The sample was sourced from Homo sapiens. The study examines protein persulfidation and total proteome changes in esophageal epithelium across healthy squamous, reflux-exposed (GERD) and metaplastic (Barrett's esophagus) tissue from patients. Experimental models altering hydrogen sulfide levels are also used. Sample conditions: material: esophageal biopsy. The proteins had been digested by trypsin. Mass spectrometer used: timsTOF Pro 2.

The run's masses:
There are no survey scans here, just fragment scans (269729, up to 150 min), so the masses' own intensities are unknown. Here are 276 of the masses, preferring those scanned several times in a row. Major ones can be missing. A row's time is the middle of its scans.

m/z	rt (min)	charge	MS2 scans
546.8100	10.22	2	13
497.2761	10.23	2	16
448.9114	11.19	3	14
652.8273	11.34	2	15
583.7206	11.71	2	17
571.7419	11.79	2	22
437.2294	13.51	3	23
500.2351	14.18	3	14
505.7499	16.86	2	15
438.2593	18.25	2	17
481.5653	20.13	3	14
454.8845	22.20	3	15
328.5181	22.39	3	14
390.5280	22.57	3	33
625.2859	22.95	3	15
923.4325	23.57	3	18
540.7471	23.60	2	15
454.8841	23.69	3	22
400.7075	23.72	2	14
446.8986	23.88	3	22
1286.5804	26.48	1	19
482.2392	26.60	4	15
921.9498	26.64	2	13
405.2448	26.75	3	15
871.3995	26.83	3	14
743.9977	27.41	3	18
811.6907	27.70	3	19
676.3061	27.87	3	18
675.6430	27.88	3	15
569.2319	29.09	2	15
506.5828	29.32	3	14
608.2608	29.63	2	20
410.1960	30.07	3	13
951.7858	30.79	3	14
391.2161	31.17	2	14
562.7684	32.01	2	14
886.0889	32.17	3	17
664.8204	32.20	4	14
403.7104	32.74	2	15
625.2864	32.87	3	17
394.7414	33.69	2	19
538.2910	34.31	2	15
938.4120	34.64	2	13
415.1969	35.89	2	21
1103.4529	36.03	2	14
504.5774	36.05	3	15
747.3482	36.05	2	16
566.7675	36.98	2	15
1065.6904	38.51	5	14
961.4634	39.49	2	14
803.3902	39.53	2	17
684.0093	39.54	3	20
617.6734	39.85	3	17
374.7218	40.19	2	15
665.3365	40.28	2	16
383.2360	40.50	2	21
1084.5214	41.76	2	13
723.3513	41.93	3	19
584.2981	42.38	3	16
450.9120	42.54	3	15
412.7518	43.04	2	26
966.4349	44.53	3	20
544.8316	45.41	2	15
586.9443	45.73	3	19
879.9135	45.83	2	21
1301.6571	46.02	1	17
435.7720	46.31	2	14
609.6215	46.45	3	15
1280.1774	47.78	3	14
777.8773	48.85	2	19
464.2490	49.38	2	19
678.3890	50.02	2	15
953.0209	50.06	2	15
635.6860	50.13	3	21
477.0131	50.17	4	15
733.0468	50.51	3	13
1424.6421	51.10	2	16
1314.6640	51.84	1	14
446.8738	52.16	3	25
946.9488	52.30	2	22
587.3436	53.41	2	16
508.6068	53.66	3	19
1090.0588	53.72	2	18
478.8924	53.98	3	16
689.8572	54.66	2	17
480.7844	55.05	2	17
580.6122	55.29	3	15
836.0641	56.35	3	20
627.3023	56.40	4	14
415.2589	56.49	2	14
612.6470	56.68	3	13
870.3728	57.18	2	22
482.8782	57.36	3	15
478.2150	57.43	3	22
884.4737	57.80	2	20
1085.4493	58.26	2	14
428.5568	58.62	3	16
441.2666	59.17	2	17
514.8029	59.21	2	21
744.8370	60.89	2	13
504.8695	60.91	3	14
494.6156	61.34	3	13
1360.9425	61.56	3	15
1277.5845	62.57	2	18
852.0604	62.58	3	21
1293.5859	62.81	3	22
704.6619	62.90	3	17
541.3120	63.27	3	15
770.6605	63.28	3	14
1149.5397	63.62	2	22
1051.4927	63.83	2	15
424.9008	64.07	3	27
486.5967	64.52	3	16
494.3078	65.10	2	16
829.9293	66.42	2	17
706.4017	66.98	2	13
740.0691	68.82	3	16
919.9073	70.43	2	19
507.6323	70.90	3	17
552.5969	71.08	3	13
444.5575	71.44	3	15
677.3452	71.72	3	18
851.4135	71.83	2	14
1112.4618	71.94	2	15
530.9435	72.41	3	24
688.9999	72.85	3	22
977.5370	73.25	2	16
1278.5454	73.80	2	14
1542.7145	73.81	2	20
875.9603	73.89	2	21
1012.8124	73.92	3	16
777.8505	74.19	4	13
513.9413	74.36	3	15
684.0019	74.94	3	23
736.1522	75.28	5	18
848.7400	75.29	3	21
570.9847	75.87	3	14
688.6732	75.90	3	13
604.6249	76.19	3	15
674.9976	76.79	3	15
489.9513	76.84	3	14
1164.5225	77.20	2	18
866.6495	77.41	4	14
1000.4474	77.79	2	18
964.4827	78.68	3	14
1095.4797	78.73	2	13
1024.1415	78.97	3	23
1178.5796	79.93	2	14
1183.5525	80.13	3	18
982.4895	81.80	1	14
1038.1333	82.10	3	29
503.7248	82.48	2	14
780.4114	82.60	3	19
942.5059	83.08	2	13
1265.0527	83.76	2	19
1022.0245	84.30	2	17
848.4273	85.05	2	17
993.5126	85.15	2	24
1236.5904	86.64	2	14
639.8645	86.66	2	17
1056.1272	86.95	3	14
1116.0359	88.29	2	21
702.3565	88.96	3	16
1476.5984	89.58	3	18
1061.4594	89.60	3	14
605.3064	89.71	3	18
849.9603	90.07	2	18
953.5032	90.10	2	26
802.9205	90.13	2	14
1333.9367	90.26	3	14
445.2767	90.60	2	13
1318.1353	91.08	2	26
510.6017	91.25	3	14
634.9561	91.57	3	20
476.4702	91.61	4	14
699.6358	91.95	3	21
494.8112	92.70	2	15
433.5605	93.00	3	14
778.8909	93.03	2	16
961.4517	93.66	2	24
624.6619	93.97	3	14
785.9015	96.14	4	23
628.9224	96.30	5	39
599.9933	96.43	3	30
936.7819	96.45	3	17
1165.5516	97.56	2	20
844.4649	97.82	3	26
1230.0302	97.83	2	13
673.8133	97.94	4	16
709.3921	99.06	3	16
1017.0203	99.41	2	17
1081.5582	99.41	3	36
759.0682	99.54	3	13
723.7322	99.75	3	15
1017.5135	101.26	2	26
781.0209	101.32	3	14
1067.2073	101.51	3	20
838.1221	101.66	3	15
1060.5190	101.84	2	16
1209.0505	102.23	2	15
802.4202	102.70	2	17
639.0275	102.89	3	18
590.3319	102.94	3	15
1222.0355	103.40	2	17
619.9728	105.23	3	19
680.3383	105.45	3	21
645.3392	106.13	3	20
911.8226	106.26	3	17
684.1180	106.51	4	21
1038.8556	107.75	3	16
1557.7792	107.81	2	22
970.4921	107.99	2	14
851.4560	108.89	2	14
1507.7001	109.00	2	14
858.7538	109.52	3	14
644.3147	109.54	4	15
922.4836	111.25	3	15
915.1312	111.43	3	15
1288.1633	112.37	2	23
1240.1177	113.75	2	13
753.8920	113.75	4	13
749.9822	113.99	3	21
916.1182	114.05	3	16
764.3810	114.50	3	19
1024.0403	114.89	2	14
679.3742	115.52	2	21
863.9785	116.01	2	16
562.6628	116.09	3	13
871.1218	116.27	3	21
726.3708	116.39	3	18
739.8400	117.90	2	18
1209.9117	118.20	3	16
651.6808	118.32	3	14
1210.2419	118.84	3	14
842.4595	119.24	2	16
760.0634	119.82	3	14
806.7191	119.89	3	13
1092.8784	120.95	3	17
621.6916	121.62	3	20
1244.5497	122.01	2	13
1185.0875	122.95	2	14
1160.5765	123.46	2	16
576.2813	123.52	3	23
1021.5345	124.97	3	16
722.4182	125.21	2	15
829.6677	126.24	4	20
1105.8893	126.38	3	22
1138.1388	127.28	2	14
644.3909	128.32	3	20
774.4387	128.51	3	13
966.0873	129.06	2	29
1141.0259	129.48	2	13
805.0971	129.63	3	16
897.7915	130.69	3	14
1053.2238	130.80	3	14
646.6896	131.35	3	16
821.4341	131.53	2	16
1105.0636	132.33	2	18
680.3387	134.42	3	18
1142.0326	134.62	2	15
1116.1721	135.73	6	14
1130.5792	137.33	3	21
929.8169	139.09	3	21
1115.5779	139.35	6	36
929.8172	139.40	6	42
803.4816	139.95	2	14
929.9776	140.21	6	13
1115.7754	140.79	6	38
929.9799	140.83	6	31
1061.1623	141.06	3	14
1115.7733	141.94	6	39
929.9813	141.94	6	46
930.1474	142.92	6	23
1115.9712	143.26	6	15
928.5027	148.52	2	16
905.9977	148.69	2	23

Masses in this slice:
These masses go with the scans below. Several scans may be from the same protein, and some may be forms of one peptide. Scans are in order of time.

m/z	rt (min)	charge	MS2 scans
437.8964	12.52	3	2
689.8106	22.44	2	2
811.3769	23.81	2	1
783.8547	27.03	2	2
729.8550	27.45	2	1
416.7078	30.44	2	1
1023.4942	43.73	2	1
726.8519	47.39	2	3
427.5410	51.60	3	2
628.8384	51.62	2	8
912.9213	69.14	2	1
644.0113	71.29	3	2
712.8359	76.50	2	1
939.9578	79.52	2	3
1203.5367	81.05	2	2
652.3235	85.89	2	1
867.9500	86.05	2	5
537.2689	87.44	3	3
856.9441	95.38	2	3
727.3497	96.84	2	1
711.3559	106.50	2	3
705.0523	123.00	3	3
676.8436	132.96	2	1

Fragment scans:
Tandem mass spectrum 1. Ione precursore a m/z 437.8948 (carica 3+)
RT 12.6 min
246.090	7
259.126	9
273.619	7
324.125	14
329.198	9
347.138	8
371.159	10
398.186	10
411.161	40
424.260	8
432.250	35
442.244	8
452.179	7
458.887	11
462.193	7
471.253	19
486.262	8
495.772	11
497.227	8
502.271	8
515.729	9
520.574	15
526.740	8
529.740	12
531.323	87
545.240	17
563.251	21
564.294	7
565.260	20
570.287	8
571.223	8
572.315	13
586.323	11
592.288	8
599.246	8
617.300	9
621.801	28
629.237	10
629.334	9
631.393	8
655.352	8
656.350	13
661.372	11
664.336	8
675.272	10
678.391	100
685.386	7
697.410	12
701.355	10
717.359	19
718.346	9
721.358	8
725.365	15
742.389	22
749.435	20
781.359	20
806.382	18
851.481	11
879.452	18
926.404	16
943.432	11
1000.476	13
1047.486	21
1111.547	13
Peaks accounted for:
432.250  y3
531.323  y4
678.391  y5
749.435  y6
592.288  y10 2+
462.193  b4
563.251  b5
781.359  b7
661.372  y5-NH3
545.240  b5-H2O
273.619  b5-NH3 2+
570.287  b6-CH4SO
717.359  b7-CH4SO
Putative peptide: KEGM[Oxidation]TAFVEKR
Confidence: very strong

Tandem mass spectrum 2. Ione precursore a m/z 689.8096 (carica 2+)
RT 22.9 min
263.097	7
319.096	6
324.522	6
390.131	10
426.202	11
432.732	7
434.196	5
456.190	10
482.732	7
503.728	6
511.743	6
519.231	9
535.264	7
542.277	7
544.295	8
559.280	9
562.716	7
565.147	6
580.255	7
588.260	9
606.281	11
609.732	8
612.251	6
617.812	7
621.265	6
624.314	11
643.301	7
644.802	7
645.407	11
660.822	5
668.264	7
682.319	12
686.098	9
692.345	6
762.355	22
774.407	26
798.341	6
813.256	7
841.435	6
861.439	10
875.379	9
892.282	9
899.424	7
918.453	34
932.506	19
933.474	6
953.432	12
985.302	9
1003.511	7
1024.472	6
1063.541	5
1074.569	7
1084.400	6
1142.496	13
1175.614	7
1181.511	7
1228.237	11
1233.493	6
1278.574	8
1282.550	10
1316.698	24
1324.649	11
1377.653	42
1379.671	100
Peaks accounted for:
535.264  y5
774.407  y8
861.439  y9
918.453  y10
319.096  b2
390.131  b3
Putative peptide: [Acetyl]-M[Oxidation]EAAGSPAATETGK
Confidence: strong

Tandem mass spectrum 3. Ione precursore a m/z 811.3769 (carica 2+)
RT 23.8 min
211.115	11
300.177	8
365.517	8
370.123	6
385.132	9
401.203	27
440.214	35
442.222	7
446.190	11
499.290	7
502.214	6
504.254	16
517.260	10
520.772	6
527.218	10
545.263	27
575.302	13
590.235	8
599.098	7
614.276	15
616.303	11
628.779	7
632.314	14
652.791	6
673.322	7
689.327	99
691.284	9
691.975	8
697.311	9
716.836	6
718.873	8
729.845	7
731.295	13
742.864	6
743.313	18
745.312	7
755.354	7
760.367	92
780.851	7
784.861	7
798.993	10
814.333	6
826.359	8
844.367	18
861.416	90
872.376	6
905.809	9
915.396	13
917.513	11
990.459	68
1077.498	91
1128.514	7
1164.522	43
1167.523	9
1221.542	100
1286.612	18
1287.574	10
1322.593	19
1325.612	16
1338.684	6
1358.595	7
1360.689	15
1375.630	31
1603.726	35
Peaks accounted for:
504.254  y6
632.314  y8
689.327  y9
760.367  y10
861.416  y11
990.459  y12
1077.498  y13
1164.522  y14
1221.542  y15
1322.593  y16
697.311  y17 2+
401.203  b4
545.263  b6
652.791  y16-H2O 2+
1375.630  y17-H2O
440.214  b5-H2O
614.276  b7-H2O
743.313  b8-H2O
844.367  b9-H2O
915.396  b10-H2O
1358.595  b17-H2O
517.260  a6
Putative peptide: [Acetyl]-SVATGSSETAGGASGGGAR
Confidence: very strong

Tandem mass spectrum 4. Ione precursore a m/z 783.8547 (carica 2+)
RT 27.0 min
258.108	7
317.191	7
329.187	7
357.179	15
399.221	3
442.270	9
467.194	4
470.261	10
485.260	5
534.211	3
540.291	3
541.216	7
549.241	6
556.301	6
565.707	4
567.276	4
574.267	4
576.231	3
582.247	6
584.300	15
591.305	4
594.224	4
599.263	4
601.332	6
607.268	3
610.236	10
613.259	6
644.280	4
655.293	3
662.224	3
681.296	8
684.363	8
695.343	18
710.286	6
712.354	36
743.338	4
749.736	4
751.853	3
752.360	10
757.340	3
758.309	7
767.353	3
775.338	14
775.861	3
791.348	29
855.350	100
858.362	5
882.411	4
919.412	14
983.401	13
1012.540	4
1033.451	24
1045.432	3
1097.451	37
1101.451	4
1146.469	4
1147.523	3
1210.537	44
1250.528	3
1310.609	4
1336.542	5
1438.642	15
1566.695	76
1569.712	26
Peaks accounted for:
317.191  y3
758.309  y6
855.350  y7
983.401  y8
1097.451  y9
549.241  y9 2+
1210.537  y10
1438.642  y12
258.108  b3
357.179  b4
470.261  b5
584.300  b6
712.354  b7
1250.528  b11
791.348  y7-CH4SO
919.412  y8-CH4SO
1033.451  y9-CH4SO
567.276  b6-NH3
695.343  b7-NH3
684.363  a7
751.853  prec-CH4SO 2+
775.338  prec-NH3 2+
1566.695  prec
399.221  GEVI internal
Putative peptide: AGEVINQPM[Dioxidation]MM[Oxidation]AAR
Confidence: very weak
Other possibilities: AGEVINQPMM[Dioxidation]M[Oxidation]AAR - very weak; AGEVINQPM[Dioxidation]M[Oxidation]MAAR - very weak

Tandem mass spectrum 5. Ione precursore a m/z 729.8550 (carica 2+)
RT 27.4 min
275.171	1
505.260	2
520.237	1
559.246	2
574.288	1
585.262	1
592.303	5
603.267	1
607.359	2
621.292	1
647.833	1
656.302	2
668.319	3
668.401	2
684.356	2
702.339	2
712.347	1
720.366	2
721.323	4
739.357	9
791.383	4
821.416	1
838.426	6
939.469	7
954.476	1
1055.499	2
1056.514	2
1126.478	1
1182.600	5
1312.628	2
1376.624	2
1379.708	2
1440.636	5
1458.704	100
Peaks accounted for:
275.171  y2
505.260  y4
668.319  y5
739.357  y6
838.426  y7
939.469  y8
1182.600  y10
520.237  b4
621.292  b5
720.366  b6
791.383  b7
1055.499  b9
1312.628  b11
821.416  y7-NH3
603.267  b5-H2O
702.339  b6-H2O
1458.704  prec
Putative peptide: FEDKTVAYTEQK
Confidence: very strong

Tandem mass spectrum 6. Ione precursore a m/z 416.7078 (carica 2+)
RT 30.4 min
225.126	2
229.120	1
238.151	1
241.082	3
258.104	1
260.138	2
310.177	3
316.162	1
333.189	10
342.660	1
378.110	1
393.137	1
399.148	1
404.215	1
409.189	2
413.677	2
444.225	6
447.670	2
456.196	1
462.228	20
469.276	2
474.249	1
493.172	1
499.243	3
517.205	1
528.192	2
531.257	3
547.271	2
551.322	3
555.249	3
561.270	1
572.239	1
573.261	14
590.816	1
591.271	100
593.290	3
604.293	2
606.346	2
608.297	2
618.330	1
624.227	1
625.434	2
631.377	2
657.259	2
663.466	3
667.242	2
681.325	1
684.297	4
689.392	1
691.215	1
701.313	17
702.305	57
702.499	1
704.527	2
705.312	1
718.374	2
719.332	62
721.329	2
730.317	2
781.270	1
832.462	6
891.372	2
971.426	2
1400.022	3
Peaks accounted for:
333.189  y3
462.228  y4
591.271  y5
719.332  y6
316.162  y3-NH3
444.225  y4-H2O
573.261  y5-H2O
701.313  y6-H2O
702.305  y6-NH3
225.126  b2-NH3
Putative peptide: LQEEASR
Confidence: very strong

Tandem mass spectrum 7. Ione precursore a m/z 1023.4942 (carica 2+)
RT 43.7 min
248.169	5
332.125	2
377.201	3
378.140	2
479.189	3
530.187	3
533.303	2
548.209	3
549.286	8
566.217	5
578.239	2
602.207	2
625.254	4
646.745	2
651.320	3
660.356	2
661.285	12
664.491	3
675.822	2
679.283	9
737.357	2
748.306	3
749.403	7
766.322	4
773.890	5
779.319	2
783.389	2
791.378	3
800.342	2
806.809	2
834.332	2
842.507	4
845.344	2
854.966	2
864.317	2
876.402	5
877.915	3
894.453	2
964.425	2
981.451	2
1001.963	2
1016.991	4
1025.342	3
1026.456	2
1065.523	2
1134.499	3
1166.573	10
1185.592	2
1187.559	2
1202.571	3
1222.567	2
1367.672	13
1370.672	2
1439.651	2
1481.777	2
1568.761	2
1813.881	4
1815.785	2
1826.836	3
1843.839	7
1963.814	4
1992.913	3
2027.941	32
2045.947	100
Peaks accounted for:
377.201  y3
549.286  y5
749.403  y7
1065.523  y10
1166.573  y11
1367.672  y13
1843.839  y17
479.189  b4
566.217  b5
766.322  b7
675.822  y13-NH3 2+
1826.836  y17-NH3
964.425  y18-NH3 2+
332.125  b3-H2O
548.209  b5-H2O
661.285  b6-H2O
748.306  b7-H2O
2045.947  prec
Putative peptide: TTM[Oxidation]ESISNTSTQSLTAETK
Confidence: strong

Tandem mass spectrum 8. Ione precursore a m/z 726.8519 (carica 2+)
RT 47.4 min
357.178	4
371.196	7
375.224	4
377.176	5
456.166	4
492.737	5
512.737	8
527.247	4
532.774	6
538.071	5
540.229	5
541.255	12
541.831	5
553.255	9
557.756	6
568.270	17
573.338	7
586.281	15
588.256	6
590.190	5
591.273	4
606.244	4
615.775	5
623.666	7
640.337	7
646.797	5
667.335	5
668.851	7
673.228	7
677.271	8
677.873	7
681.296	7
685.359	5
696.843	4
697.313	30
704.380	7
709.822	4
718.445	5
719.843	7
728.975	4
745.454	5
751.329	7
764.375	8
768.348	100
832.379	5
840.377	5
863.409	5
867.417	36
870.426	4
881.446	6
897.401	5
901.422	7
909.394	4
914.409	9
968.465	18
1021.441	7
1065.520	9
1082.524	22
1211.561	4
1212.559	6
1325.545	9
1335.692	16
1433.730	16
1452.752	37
Peaks accounted for:
697.313  y6
768.348  y7
867.417  y8
1082.524  y11
1211.561  y12
371.196  b3
586.281  b6
685.359  b7
751.329  y7-NH3
568.270  b6-H2O
667.335  b7-H2O
1212.559  y12 isotope
Putative peptide: LQEASGVADALQAR + an aluminium ion in place of three protons (+23.958 Da) (site open)
Confidence: weak

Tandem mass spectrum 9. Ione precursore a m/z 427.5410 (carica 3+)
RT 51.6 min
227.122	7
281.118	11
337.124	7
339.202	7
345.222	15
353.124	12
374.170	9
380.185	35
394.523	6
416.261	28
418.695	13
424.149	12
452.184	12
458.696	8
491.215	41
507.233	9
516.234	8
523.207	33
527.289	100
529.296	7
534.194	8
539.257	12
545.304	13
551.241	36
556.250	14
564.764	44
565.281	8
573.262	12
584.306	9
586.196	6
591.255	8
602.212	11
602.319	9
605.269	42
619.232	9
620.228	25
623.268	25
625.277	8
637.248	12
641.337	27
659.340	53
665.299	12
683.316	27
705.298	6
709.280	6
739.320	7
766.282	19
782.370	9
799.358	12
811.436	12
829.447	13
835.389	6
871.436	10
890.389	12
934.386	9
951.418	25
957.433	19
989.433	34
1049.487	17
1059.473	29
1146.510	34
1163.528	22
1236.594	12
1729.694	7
Peaks accounted for:
345.222  y3
416.261  y4
545.304  y5
602.319  y6
659.340  y7
829.447  y9
523.207  b5
1049.487  b11
527.289  y5-H2O
584.306  y6-H2O
641.337  y7-H2O
811.436  y9-H2O
951.418  y10-NH3
1163.528  y12-H2O
Putative peptide: VNVDAVGGEALGR with an aluminium ion in place of three protons (+23.958 Da); the site is not settled
Confidence: strong

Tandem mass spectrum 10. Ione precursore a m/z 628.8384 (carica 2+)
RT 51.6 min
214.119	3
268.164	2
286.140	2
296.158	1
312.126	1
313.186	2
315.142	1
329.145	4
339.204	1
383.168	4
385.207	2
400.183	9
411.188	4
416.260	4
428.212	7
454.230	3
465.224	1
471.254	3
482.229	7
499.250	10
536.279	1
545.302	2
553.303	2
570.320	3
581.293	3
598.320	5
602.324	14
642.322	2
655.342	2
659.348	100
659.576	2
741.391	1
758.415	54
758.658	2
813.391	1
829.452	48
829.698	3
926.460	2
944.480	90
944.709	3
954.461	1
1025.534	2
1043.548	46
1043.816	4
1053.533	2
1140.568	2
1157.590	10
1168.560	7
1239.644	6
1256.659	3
Against scan 9, this peptide measures about 23.94 Da lighter. The peaks in common include scan 9's y4, y5, y6, y7 and y9. Moved by the same mass: scan 9's b11 to 1025.534.
Peaks accounted for:
416.260  y4
545.302  y5
602.324  y6
659.348  y7
758.415  y8
829.452  y9
944.480  y10
1043.548  y11
1157.590  y12
214.119  b2
313.186  b3
428.212  b4
499.250  b5
598.320  b6
655.342  b7
1025.534  b11
642.322  y7-NH3
741.391  y8-NH3
926.460  y10-H2O
1140.568  y12-NH3
296.158  b3-NH3
411.188  b4-NH3
482.229  b5-NH3
581.293  b6-NH3
471.254  a5
570.320  a6
1256.659  prec
286.140  VDA internal
329.145  NVD internal
385.207  VDAV internal
400.183  NVDA internal
Putative peptide: VNVDAVGGEALGR
Confidence: strong

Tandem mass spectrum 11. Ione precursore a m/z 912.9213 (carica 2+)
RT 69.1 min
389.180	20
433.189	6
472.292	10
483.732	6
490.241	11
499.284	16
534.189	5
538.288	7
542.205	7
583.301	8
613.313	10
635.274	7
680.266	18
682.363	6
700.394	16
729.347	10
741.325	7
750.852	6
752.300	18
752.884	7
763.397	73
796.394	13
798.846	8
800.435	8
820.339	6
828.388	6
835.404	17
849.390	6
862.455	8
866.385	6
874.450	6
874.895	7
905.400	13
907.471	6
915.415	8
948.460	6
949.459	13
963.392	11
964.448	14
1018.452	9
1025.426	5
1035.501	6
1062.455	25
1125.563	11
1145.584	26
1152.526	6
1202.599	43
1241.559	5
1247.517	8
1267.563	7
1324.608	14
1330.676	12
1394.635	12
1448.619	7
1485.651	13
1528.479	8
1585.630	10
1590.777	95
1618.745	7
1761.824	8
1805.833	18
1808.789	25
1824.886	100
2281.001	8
Peaks accounted for:
538.288  y4
763.397  y7
862.455  y8
1145.584  y11
1202.599  y12
1330.676  y13
1590.777  y15
680.266  b6
963.392  b9
1062.455  b10
389.180  PYQ internal
Putative peptide: M[Dioxidation]APYQGPDAVPGALDYK
Confidence: weak

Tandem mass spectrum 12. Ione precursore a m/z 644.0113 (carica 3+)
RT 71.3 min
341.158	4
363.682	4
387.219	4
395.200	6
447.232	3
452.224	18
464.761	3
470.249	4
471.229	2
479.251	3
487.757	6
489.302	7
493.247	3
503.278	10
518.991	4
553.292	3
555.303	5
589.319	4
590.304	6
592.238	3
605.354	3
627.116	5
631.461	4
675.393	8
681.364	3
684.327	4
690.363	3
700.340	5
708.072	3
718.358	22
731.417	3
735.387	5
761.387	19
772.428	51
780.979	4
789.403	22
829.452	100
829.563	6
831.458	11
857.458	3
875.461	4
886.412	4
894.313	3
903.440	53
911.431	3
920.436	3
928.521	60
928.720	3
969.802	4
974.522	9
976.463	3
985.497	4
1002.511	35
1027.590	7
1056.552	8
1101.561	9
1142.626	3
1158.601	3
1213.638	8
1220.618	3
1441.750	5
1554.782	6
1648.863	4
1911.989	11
Peaks accounted for:
489.302  y4
675.393  y5
772.428  y6
829.452  y7
928.521  y8
464.761  y8 2+
1027.590  y9
503.278  b4
590.304  b5
718.358  b6
789.403  b7
395.200  b7 2+
903.440  b8
452.224  b8 2+
1002.511  b9
1101.561  b10
1158.601  b11
1441.750  b13
700.340  b6-H2O
886.412  b8-NH3
985.497  b9-NH3
493.247  b9-NH3 2+
690.363  a6
341.158  GPW internal
Putative peptide: RQFASQANVVGPWIQTK
Confidence: very strong

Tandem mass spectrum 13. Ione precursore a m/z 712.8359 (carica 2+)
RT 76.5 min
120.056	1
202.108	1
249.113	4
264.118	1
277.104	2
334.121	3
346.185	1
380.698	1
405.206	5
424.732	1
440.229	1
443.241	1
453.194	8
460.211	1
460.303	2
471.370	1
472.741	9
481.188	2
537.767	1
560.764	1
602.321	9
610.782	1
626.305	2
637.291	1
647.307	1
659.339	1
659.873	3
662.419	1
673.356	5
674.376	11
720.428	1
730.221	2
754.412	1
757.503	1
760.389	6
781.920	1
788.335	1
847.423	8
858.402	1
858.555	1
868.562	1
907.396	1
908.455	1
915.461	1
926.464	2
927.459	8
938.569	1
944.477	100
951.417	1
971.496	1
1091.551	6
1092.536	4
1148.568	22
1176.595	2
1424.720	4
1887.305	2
Peaks accounted for: nothing assigned
Putative peptide: no peptide assigned

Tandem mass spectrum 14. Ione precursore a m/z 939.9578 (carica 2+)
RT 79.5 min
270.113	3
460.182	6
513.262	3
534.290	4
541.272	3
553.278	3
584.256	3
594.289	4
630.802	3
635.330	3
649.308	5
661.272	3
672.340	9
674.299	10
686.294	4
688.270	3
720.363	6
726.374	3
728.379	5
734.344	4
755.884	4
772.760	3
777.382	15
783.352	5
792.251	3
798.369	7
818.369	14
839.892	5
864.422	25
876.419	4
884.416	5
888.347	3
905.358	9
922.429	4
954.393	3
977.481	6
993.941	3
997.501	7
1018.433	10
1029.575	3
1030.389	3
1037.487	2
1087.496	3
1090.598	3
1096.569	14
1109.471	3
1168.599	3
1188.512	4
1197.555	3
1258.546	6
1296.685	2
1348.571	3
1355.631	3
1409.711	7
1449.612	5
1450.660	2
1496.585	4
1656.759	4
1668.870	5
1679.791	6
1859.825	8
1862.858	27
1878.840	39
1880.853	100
Peaks accounted for:
783.352  y7
672.340  b6
997.501  b9
1096.569  b10
864.422  y8-H2O
553.278  b5-H2O
Putative peptide: LVPNM[Oxidation]TPEVVGEQVTSY
Confidence: weak
Other possibilities: LVP[Oxidation]NMTPEVVGEQVTSY - very weak

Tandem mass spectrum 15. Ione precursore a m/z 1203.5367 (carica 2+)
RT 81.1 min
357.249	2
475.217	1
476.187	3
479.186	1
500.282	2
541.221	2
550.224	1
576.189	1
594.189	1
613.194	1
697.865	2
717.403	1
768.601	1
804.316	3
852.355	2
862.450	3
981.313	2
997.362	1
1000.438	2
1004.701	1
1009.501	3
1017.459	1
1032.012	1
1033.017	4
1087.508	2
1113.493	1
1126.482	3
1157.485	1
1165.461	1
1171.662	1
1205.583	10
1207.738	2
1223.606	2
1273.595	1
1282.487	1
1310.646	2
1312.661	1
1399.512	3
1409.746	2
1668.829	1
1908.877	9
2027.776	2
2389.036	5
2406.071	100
Peaks accounted for:
357.249  y3
862.450  y8
1009.501  y9
1223.606  y11
1310.646  y12
476.187  b4
997.362  b8
1205.583  y11-H2O
804.316  b7-CH4SO
1165.461  b10-H2O
2406.071  prec
Putative peptide: M[Oxidation]QEAM[Dioxidation]TQEVSDVFSDTTTPIK
Confidence: weak

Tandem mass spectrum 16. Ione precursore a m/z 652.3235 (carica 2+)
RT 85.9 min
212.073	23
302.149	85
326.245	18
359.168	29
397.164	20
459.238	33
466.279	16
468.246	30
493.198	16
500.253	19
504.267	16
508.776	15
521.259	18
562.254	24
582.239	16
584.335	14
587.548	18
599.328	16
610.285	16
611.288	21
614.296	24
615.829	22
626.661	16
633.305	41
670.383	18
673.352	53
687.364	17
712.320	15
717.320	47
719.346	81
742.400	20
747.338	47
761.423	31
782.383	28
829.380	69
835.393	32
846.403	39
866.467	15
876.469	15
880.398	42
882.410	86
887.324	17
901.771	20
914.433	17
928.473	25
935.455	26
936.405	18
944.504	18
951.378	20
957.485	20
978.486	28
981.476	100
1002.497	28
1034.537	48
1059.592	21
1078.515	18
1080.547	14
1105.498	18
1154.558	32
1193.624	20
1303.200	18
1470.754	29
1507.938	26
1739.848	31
Peaks accounted for:
302.149  y2
359.168  y3
742.400  y7
957.485  y9
562.254  b5
633.305  b6
747.338  b7
846.403  b8
1002.497  b10
829.380  b8-NH3
719.346  a7
Putative peptide: QFASQANVVGPW
Confidence: very strong

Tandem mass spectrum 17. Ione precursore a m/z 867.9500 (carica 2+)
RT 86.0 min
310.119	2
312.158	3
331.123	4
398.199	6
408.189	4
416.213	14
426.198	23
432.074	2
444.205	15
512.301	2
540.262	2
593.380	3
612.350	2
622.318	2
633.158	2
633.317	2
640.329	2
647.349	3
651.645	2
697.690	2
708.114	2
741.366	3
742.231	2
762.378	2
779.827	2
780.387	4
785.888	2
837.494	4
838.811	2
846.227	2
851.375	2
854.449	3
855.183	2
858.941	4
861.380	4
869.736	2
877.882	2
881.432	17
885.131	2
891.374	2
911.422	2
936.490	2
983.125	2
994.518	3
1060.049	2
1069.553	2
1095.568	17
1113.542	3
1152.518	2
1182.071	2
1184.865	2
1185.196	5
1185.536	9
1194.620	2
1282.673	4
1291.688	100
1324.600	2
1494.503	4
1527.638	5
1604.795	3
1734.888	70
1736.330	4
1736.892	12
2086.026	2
Peaks accounted for:
633.317  y6
780.387  y7
881.432  y8
994.518  y9
1095.568  y10
1194.620  y11
1291.688  y12
331.123  b4
444.205  b5
640.329  b7
741.366  b8
854.449  b9
762.378  y7-H2O
426.198  b5-H2O
622.318  b7-H2O
416.213  a5
858.941  prec-H2O 2+
1734.888  prec
Putative peptide: EGGSIPVTLTFQEATGK
Confidence: very strong

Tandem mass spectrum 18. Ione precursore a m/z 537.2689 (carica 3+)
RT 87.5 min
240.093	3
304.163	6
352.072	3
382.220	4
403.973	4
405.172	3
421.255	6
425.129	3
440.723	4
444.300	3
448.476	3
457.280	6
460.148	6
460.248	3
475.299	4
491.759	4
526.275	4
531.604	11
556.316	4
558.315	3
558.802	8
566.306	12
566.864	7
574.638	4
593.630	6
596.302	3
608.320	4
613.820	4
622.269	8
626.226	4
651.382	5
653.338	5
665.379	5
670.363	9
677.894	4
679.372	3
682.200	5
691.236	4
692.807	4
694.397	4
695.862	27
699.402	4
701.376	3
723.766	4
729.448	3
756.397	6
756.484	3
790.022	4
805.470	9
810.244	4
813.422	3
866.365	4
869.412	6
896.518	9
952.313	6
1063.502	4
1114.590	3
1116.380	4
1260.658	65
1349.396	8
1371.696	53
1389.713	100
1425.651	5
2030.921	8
Peaks accounted for:
444.300  y3
457.280  y7 2+
566.306  y8 2+
1260.658  y9
1389.713  y10
556.316  y4-NH3
670.363  y5-NH3
896.518  y7-NH3
1114.590  y8-NH3
1371.696  y10-H2O
Putative peptide: GYEEW[Dioxidation]LLNEIRR
Confidence: weak

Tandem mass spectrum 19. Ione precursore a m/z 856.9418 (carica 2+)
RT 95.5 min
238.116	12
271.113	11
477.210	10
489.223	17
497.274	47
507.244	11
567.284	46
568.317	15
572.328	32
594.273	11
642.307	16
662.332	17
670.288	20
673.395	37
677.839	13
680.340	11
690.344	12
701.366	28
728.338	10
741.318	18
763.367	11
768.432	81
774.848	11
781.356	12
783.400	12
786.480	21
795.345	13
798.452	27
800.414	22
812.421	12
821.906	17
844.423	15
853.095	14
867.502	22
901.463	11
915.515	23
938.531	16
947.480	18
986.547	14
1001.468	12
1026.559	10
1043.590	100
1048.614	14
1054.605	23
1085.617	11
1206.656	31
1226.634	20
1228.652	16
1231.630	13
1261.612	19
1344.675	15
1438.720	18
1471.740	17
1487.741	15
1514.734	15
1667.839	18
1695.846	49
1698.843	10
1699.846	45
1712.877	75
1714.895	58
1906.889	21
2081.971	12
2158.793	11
Peaks accounted for:
673.395  y6
786.480  y7
915.515  y8
986.547  y9
1043.590  y10
1206.656  y11
507.244  b4
1026.559  y10-NH3
1712.877  prec
Putative peptide: YLETYGAELTANVLR
Confidence: strong

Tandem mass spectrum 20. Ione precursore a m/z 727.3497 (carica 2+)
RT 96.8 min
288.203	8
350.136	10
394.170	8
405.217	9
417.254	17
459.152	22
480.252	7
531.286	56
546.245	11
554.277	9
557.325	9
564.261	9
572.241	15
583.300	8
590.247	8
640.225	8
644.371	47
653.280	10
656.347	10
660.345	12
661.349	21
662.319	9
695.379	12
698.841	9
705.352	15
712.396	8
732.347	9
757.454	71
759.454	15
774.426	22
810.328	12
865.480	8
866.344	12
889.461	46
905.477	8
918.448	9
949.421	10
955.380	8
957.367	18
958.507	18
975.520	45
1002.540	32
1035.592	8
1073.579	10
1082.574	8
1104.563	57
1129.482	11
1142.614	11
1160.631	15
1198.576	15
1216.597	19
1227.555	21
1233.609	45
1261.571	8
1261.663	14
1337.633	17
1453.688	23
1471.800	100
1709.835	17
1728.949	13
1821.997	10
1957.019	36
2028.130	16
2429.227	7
Peaks accounted for:
288.203  y2
531.286  y4
644.371  y5
757.454  y6
975.520  y7
1104.563  y8
1233.609  y9
698.841  y10 2+
350.136  b3
810.328  b6
958.507  y7-NH3
1216.597  y9-NH3
1261.571  b10-H2O
1453.688  prec
590.247  EEW[Dioxidation]L internal
640.225  YEEW[Dioxidation] internal
Putative peptide: GYEEW[Dioxidation]LLNEIR
Confidence: strong

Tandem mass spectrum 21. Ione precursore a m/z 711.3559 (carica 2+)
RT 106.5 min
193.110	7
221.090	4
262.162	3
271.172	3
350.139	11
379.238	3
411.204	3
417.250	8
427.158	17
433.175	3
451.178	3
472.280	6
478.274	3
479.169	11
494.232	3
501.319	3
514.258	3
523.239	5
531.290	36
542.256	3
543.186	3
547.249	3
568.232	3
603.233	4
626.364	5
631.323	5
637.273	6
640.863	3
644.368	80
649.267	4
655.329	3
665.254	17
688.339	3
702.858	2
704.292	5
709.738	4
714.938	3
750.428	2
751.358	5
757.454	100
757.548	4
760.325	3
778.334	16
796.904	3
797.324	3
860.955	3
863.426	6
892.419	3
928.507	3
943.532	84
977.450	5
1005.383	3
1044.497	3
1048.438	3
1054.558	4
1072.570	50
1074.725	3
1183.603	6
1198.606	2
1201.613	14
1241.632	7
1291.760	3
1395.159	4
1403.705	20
Relative to scan 20, this peptide measures about 31.99 Da lighter. Recurring here: scan 20's b3, y4, y5 and y6. Shifted by that mass: that scan's b6 to 778.334, y7 to 943.532, y8 to 1072.570, y9 to 1201.613.
Peaks accounted for:
417.250  y3
531.290  y4
644.368  y5
757.454  y6
379.238  y6 2+
943.532  y7
472.280  y7 2+
1072.570  y8
1201.613  y9
221.090  b2
350.139  b3
479.169  b4
665.254  b5
778.334  b6
271.172  y2-NH3
514.258  y4-NH3
626.364  y5-H2O
1054.558  y8-H2O
1183.603  y9-H2O
760.325  b6-H2O
451.178  a4
Putative peptide: GYEEWLLNEIR
Confidence: very strong

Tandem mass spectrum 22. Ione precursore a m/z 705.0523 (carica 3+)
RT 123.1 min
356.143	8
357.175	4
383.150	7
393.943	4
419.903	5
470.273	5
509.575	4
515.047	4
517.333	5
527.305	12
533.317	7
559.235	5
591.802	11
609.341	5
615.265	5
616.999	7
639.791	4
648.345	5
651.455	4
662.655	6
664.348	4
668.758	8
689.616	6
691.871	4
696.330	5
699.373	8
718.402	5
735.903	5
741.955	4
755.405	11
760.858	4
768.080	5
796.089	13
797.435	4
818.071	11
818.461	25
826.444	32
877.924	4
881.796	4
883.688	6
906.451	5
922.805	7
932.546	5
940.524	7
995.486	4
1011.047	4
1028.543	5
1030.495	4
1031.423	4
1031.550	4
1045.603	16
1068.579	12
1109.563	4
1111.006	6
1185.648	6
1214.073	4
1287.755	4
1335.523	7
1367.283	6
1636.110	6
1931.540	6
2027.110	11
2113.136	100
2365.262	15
Peaks accounted for:
517.333  y4
818.461  y7
1045.603  y9
755.405  b7
826.444  b8
470.273  b9 2+
1068.579  b10
591.802  b11 2+
648.345  b12 2+
1028.543  y9-NH3
699.373  prec-NH3 3+
357.175  LEN internal
Putative peptide: ARDAILDALENLTAEELKK
Confidence: strong

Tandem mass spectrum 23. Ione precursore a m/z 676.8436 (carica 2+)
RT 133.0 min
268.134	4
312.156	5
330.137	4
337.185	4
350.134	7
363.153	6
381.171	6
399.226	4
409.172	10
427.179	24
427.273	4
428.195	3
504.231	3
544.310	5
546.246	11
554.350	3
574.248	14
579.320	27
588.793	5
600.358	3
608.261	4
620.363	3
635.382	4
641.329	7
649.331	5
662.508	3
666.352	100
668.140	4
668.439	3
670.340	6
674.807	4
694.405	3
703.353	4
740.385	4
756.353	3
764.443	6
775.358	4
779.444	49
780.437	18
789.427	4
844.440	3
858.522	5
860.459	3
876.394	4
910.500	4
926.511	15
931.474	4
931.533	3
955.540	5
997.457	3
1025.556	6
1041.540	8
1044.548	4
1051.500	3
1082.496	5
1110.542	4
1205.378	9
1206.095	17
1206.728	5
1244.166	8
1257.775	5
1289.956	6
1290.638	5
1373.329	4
Peaks accounted for:
579.320  y4
666.352  y5
779.444  y6
926.511  y7
1041.540  y8
1110.542  y9
312.156  b3
427.179  b4
574.248  b5
649.331  y5-NH3
409.172  b4-H2O
756.353  b7-H2O
Putative peptide: ELS[Dehydrated]DFISYLQR
Confidence: moderate
Other possibilities: E[Dehydrated]LSDFISYLQR - very weak; ELSD[Dehydrated]FISYLQR - very weak

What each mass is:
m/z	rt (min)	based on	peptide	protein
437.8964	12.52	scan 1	KEGM[Oxidation]TAFVEKR	ECHS1
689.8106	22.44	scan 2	[Acetyl]-M[Oxidation]EAAGSPAATETGK	PYM1
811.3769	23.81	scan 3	[Acetyl]-SVATGSSETAGGASGGGAR	PPP1R14C
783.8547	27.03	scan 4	AGEVINQPM[Dioxidation]MM[Oxidation]AAR (site uncertain)	VCL
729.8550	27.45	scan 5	FEDKTVAYTEQK	PDIA3
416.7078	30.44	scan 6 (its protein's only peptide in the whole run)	LQEEASR	SYNE1 (rests on one peptide)
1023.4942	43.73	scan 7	TTM[Oxidation]ESISNTSTQSLTAETK	TMF1
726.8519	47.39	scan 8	LQEASGVADALQAR and an aluminium ion in place of three protons (+23.958 Da), position not fixed by the fragments (only a guess)	CROCC2, if the peptide is right
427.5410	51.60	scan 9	VNVDAVGGEALGR and an aluminium ion in place of three protons (+23.958 Da), position not fixed by the fragments	HBD (or a close relative)
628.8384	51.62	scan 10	VNVDAVGGEALGR	HBD (or a close relative)
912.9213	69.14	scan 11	M[Dioxidation]APYQGPDAVPGALDYK (only a guess)	ACTN4, if the peptide is right
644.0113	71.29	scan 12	RQFASQANVVGPWIQTK	ACTN4
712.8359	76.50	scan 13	unassigned	-
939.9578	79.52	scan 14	LVPNM[Oxidation]TPEVVGEQVTSY (uncertain)	CNDP2, if the peptide is right
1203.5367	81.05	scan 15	M[Oxidation]QEAM[Dioxidation]TQEVSDVFSDTTTPIK (only a guess)	VCL, if the peptide is right
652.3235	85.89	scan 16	QFASQANVVGPW	ACTN4
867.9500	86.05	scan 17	EGGSIPVTLTFQEATGK	CNDP2
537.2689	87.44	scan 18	GYEEW[Dioxidation]LLNEIRR (only a guess)	ACTN4 (or a close relative), if the peptide is right
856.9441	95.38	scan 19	YLETYGAELTANVLR	PYCARD
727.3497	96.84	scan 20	GYEEW[Dioxidation]LLNEIR	ACTN4 (or a close relative)
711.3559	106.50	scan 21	GYEEWLLNEIR	ACTN4 (or a close relative)
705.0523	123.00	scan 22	ARDAILDALENLTAEELKK	PYCARD
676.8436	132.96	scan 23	ELS[Dehydrated]DFISYLQR (site uncertain)	PDIA3

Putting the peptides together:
- Scans 5 and 23: 2 peptides of Protein disulfide-isomerase A3 (PDIA3, P30101). These scans cover residues 215-226 and 472-482 of its 505 residues.
- Scans 12, 16, 20 and 21: 3 peptides of Alpha-actinin-4 (ACTN4, O43707). These scans cover residues 396-406 and 652-668 of its 911 residues. 1 of the peptides could also come from a close relative. Scans 11 and 18 may belong here too.
- Scans 19 and 22: 2 peptides of Apoptosis-associated speck-like protein containing a CARD (PYCARD, Q9ULZ3). These scans cover residues 4-22 and 60-74 of its 195 residues.